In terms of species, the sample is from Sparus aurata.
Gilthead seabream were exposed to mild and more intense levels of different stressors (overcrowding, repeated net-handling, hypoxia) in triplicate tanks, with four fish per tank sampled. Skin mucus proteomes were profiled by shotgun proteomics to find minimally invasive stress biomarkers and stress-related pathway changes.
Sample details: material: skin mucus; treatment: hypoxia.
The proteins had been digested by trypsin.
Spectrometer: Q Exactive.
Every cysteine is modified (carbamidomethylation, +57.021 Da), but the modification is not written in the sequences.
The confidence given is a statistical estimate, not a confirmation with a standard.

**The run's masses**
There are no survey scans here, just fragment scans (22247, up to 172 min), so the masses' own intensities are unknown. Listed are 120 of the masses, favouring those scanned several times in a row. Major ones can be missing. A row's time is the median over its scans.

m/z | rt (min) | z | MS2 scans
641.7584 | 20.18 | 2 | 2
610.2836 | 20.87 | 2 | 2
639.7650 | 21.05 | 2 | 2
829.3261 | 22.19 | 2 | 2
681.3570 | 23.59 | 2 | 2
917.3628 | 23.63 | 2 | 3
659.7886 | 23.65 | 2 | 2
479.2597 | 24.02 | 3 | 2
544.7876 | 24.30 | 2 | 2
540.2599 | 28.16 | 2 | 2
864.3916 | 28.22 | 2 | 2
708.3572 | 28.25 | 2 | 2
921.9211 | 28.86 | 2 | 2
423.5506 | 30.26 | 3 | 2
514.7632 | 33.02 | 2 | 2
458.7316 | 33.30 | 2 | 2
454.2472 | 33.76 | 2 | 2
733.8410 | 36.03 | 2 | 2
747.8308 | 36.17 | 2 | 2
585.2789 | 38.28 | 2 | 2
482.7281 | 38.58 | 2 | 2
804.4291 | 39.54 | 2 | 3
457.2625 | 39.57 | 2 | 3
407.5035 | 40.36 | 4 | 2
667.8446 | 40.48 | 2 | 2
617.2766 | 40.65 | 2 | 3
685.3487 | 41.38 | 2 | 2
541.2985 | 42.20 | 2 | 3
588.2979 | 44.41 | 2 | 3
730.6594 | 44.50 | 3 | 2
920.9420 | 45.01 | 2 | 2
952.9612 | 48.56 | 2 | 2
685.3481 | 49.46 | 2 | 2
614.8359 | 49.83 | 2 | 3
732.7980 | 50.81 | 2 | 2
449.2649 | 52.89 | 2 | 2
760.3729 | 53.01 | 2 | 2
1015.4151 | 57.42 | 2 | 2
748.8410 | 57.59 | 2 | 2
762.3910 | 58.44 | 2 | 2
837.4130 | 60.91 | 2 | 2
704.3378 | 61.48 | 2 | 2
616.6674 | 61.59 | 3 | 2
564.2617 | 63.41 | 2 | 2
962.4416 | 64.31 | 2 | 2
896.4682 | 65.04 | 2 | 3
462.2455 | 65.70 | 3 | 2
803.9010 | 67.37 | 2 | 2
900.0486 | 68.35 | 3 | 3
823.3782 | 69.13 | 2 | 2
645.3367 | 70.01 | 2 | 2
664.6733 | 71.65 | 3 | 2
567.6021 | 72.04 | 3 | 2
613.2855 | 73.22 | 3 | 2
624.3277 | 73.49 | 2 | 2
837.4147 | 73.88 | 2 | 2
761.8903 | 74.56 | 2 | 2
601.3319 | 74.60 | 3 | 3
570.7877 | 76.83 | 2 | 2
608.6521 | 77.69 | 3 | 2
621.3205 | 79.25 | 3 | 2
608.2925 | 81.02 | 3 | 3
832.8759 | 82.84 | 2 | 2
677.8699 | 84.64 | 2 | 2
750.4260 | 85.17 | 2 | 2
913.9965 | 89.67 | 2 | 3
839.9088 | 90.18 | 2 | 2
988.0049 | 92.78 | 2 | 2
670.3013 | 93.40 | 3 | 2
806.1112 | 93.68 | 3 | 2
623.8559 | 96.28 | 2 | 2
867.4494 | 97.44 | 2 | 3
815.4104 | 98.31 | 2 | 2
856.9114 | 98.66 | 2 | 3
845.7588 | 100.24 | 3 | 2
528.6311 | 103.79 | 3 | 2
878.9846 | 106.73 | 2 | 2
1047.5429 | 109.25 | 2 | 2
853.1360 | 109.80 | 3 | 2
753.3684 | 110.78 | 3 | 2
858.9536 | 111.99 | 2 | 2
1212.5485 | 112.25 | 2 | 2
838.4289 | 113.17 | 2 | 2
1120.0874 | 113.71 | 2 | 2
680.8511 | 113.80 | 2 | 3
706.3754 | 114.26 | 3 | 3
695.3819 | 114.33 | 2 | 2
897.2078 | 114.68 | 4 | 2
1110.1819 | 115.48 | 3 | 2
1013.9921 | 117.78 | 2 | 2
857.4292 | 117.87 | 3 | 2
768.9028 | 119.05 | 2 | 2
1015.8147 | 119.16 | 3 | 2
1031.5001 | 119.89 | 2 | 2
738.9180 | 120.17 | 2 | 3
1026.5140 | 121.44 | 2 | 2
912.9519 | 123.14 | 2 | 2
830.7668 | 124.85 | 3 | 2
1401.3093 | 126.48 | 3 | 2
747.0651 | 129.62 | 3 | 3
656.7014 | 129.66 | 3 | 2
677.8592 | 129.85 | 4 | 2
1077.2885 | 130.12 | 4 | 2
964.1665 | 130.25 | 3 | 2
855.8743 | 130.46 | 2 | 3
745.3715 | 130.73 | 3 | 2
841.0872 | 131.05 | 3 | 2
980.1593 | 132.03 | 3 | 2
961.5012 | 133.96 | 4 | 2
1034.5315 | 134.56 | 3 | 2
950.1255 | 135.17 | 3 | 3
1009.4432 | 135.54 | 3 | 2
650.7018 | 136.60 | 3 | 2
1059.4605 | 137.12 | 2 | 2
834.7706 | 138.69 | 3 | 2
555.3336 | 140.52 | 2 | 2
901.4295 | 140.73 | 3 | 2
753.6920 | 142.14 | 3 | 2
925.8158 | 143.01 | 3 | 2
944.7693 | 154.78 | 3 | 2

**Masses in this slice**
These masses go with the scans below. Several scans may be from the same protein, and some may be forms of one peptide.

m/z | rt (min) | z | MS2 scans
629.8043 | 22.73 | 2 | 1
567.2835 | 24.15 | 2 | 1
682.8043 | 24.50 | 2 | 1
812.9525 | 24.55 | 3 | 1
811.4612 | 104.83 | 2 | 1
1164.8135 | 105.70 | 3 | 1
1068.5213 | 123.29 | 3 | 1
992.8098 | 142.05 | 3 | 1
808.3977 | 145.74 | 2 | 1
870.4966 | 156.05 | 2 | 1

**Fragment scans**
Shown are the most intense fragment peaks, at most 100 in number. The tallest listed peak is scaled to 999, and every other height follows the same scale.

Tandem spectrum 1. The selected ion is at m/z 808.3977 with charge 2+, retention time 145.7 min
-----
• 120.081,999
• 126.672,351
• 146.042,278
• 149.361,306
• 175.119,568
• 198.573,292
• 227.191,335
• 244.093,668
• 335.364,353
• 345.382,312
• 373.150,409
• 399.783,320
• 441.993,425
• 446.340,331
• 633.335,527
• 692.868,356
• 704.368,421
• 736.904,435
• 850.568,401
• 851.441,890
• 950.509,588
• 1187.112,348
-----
What each peak is: 120.081 is imm F, 175.119 is y1, 244.093 is b2, 373.150 is b3-H2O, 633.335 is y5, 704.368 is y6, 851.441 is y7, 950.509 is y8
Candidate peptides:
#1 ENFFQVFAPVFDR [99%]
Source protein: DnaJ homolog subfamily C member 2 (DNAJC2, A0A671YCL6)

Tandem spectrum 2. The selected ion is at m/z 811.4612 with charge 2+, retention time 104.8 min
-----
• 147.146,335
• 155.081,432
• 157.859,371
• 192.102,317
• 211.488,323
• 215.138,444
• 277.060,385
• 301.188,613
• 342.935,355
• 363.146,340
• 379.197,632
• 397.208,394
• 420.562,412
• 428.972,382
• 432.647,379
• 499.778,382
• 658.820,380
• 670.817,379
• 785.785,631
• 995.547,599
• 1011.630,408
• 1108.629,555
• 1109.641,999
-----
What each peak is: 215.138 is a2, 301.188 is y3, 397.208 is b4-H2O, 995.547 is y10, 1108.629 is y11
Candidate peptides:
#1 ELATVLADQPGLLGPK [60%]
#2 another sequence or form [40%]
Source protein: Nck-associated protein 1 (NCKAP1, A0A671VT59), if the peptide is right

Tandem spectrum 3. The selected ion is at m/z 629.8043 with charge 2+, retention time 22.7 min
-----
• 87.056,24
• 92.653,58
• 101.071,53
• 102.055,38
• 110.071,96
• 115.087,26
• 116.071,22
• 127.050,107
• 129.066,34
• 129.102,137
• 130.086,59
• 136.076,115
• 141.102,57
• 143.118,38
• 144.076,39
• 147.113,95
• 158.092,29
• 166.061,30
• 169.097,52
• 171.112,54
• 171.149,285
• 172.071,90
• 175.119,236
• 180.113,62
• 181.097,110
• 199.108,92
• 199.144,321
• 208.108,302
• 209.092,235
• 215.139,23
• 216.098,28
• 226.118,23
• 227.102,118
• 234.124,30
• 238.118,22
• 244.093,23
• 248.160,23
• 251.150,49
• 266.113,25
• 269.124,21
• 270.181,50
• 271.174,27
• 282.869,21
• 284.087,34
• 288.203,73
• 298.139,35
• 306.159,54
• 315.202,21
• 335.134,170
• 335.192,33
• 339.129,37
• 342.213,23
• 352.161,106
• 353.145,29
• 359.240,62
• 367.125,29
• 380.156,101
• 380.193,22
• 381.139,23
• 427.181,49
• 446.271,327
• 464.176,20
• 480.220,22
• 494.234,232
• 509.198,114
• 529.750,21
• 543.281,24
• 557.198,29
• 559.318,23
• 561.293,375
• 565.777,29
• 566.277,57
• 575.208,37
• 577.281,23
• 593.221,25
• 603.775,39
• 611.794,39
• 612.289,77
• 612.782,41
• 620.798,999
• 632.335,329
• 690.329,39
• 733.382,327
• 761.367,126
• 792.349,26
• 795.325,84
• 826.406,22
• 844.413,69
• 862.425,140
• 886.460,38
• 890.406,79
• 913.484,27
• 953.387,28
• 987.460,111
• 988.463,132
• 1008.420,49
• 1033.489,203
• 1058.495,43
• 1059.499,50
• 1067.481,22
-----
What each peak is: 87.056 is imm N, 101.071 is a1, 102.055 is imm E, 144.076 is int GN-CO, 158.092 is y1-NH3, 172.071 is int GN, 175.119 is y1, 208.108 is b2-H2O, 209.092 is b2-NH3, 216.098 is int NE-CO, 226.118 is b2, 244.093 is int NE, 266.113 is b3-NH3, 269.124 is int PGN, 271.174 is y2-NH3, 288.203 is y2, 342.213 is y3-NH3, 359.240 is y3, 380.156 is b4-NH3, 446.271 is y4, 480.220 is y9-NH3++, 509.198 is b5-NH3, 561.293 is y5, 565.777 is y11++, 620.798 is p-H2O++, 632.335 is y6, 733.382 is y7, 795.325 is b8-H2O, 844.413 is y8-H2O, 862.425 is y8, 953.387 is b10-H2O, 1033.489 is y10
Candidate peptides:
#1 QPGNETADSALR [99%]
Source protein: Prefoldin subunit 3 (VBP1, A0A671VWW1)
Probable second peptide in the scan: VVAPEAEPESTK, 2+, precursor 628.82. Ions: 147.113 is y1, 199.144 is b2, 248.160 is y2, 270.181 is b3, 335.192 is y3, 690.329 is y6, 761.367 is y7, 890.406 is y8, 987.460 is y9, 1058.495 is y10

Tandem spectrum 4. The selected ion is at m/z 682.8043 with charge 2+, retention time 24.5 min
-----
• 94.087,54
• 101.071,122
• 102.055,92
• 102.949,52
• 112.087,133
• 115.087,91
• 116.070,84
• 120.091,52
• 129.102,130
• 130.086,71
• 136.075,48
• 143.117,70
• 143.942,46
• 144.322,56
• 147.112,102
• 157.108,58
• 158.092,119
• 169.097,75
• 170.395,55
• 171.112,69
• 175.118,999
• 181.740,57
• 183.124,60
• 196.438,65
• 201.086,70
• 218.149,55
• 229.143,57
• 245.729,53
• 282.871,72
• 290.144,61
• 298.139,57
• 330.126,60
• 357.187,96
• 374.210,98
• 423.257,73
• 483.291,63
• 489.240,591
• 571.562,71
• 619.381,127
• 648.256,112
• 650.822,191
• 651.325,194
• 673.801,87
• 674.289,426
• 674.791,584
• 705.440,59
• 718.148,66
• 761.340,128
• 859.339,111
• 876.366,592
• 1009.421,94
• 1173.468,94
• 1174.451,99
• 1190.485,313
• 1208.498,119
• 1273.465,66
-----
What each peak is: 101.071 is imm Q, 102.055 is imm E, 112.087 is imm R-NH3, 157.108 is y1-H2O, 158.092 is y1-NH3, 175.118 is y1, 201.086 is int AE, 290.144 is y2, 357.187 is b3, 489.240 is y4, 648.256 is b5, 673.801 is p-H2O++, 674.289 is p-NH3++, 674.791 is p-NH3++ isotope, 761.340 is b6, 859.339 is b7-NH3, 876.366 is b7, 1173.468 is b10-NH3, 1190.485 is b10, 1208.498 is y10
Candidate peptides:
#1 RAECMLDQADR [99%]
Source protein: Lymphocyte cytosolic protein 1 (L-plastin) (LCP1, A0A671TQQ4)

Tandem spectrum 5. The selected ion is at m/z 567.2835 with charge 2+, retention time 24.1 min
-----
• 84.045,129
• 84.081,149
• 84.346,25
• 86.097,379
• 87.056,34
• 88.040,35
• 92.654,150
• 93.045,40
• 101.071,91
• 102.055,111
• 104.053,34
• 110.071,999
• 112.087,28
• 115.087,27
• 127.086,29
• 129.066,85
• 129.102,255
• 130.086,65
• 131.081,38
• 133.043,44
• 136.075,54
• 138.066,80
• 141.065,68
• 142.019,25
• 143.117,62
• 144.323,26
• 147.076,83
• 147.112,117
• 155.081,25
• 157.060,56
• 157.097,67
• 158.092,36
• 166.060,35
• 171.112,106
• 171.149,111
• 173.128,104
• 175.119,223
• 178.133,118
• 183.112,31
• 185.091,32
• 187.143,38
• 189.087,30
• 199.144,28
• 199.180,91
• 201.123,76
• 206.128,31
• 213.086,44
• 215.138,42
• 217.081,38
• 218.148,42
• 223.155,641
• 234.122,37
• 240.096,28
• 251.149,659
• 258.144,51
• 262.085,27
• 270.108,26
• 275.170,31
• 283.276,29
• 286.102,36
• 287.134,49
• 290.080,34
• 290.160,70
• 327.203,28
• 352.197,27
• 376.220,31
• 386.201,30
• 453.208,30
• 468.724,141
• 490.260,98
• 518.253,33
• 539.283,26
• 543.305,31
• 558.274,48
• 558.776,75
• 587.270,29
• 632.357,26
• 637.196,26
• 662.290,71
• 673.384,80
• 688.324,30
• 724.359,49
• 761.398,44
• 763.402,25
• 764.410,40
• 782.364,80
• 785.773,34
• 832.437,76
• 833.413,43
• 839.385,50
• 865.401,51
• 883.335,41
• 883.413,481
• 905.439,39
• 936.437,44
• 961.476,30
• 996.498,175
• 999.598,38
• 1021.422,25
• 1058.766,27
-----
What each peak is: 84.045 is imm E-H2O, 86.097 is imm L/I, 102.055 is imm E, 110.071 is imm H, 112.087 is imm R-NH3, 136.075 is imm Y, 158.092 is y1-NH3, 175.119 is y1, 187.143 is int LT-CO, 189.087 is int ES-CO, 215.138 is int LT, 217.081 is int ES, 223.155 is a2, 251.149 is b2, 287.134 is y2-NH3, 352.197 is b3, 386.201 is y3-NH3, 490.260 is y4, 558.274 is p-H2O++, 782.364 is y6, 865.401 is y7-H2O, 883.413 is y7, 996.498 is y8
Candidate peptides:
#1 HLTYESVER [99%]
Source protein: Ras-related protein Rab-25 (RAB25, A0A671W2J7)

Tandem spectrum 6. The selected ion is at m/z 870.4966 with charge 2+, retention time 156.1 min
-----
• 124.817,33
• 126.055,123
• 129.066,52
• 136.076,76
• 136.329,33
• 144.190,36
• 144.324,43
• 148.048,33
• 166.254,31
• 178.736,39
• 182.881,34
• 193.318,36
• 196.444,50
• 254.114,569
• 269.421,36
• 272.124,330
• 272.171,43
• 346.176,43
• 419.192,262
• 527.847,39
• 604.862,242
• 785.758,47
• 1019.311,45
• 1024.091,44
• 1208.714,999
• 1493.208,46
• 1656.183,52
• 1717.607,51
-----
What each peak is: no assignments
Candidate peptides: not identified

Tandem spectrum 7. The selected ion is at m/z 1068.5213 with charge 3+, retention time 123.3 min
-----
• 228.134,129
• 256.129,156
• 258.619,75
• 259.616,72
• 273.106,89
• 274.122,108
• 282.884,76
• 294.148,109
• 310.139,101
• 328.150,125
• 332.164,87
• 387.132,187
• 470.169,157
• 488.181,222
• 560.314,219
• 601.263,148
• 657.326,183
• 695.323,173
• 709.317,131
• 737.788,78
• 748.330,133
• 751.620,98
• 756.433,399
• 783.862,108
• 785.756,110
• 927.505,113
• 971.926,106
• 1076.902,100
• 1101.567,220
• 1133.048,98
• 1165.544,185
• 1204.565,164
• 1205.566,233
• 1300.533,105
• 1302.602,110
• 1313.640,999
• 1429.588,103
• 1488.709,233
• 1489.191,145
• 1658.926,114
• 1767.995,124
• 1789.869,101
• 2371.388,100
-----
What each peak is: 228.134 is b2, 256.129 is int PAS, 560.314 is y6, 657.326 is y14++, 756.433 is y8, 927.505 is y10, 1101.567 is y12, 1313.640 is y14, 1488.709 is y29++
Candidate peptides:
#1 NLPASAQEFLTHDGYFVPDSSGNPVGSAVAR [60%]
#2 another sequence or form [40%]
Source protein: Flavin reductase (NADPH)-like (LOC115582435, A0A671UB46), if the peptide is right

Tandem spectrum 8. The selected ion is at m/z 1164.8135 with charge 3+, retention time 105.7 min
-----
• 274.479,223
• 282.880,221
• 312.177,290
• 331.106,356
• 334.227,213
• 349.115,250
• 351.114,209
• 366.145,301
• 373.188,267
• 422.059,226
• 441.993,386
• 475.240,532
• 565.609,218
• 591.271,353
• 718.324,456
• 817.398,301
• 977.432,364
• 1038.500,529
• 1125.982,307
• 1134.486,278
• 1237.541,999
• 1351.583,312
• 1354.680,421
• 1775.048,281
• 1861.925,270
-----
What each peak is: 312.177 is y2, 331.106 is b3-H2O, 349.115 is b3, 373.188 is int CVL, 475.240 is y3, 718.324 is y5, 817.398 is y6, 977.432 is y7, 1125.982 is y18-NH3++, 1134.486 is y18++, 1237.541 is y9, 1351.583 is y10
Candidate peptides:
#1 CSTCSCVLEGAPFITDDNNNPYCVQDYHR [90%]
Source protein: Zyxin (zyx, A0A671WFN3)

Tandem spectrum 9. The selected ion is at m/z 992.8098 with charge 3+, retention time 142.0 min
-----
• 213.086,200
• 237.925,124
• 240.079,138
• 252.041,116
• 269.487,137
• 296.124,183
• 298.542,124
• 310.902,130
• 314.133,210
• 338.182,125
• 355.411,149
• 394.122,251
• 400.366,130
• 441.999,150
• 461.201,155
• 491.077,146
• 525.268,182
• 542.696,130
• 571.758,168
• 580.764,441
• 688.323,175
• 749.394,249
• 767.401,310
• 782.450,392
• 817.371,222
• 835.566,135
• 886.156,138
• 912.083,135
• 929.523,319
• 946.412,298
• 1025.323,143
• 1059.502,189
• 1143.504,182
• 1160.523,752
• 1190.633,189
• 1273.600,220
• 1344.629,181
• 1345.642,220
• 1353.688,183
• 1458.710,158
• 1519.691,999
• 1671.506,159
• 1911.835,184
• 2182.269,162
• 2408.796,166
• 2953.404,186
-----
What each peak is: 213.086 is b2-NH3, 296.124 is int PDT-H2O, 314.133 is int PDT, 338.182 is int THV, 394.122 is int YDD, 461.201 is int PDTF, 525.268 is y4, 571.758 is b10-H2O++, 580.764 is b10++, 688.323 is y5, 749.394 is b7-H2O, 767.401 is b7, 817.371 is y6, 946.412 is y7, 1059.502 is y8, 1160.523 is b10, 1273.600 is b11, 1344.629 is b12, 1345.642 is b12 isotope, 1519.691 is y12
Candidate peptides:
#1 QTHVTSLYDDIALPDTFLEEYYSQK [90%]
Source protein: Uncharacterized LOC115591284 (LOC115591284, A0A671UTC1)
Probable second peptide in the scan: ATETDIYNFFSPLNPVR, 2+, precursor 992.49. Ions: 782.450 is y7, 929.523 is y8, 1190.633 is y10, 1353.688 is y11

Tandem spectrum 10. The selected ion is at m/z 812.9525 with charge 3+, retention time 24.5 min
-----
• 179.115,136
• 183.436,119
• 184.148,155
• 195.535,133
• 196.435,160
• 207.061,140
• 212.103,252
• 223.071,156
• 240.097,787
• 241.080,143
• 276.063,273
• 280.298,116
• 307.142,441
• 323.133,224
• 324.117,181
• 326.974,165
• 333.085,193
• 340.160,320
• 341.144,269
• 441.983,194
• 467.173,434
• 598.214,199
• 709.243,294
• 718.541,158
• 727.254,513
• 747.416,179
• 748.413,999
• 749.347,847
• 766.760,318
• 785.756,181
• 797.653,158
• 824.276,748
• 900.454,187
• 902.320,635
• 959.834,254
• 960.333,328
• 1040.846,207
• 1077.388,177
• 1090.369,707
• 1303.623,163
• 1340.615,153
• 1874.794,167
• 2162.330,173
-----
What each peak is: 240.097 is b2-H2O, 241.080 is b2-NH3, 276.063 is int CD, 307.142 is y2, 333.085 is int CDG, 341.144 is b3-H2O, 467.173 is y3, 598.214 is y4, 709.243 is y11++, 727.254 is y5, 766.760 is y12++, 824.276 is y13++, 902.320 is y15++, 959.834 is y16++, 960.333 is y16++ isotope, 1090.369 is y18++
Candidate peptides:
#1 EQTCDGVDDCGDRSDEMCCK [99%]
Source protein: trypsin (LOC115589972, A0A671UGD5)

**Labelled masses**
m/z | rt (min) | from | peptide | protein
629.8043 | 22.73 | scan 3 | QPGNETADSALR | VBP1
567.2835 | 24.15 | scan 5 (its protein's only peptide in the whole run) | HLTYESVER | RAB25 (rests on one peptide)
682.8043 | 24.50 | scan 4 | RAECMLDQADR | LCP1
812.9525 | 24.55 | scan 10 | EQTCDGVDDCGDRSDEMCCK | trypsin (A0A671UGD5)
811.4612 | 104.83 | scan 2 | ELATVLADQPGLLGPK (uncertain) | NCKAP1, if the peptide is right
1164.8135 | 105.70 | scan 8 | CSTCSCVLEGAPFITDDNNNPYCVQDYHR | zyx
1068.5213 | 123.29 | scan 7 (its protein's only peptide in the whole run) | NLPASAQEFLTHDGYFVPDSSGNPVGSAVAR (uncertain) | Flavin reductase (NADPH)-like (A0A671UB46), if the peptide is right (rests on one peptide)
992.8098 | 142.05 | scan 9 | QTHVTSLYDDIALPDTFLEEYYSQK | Uncharacterized LOC115591284 (A0A671UTC1)
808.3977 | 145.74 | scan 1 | ENFFQVFAPVFDR | DNAJC2
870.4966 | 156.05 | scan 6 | unknown | -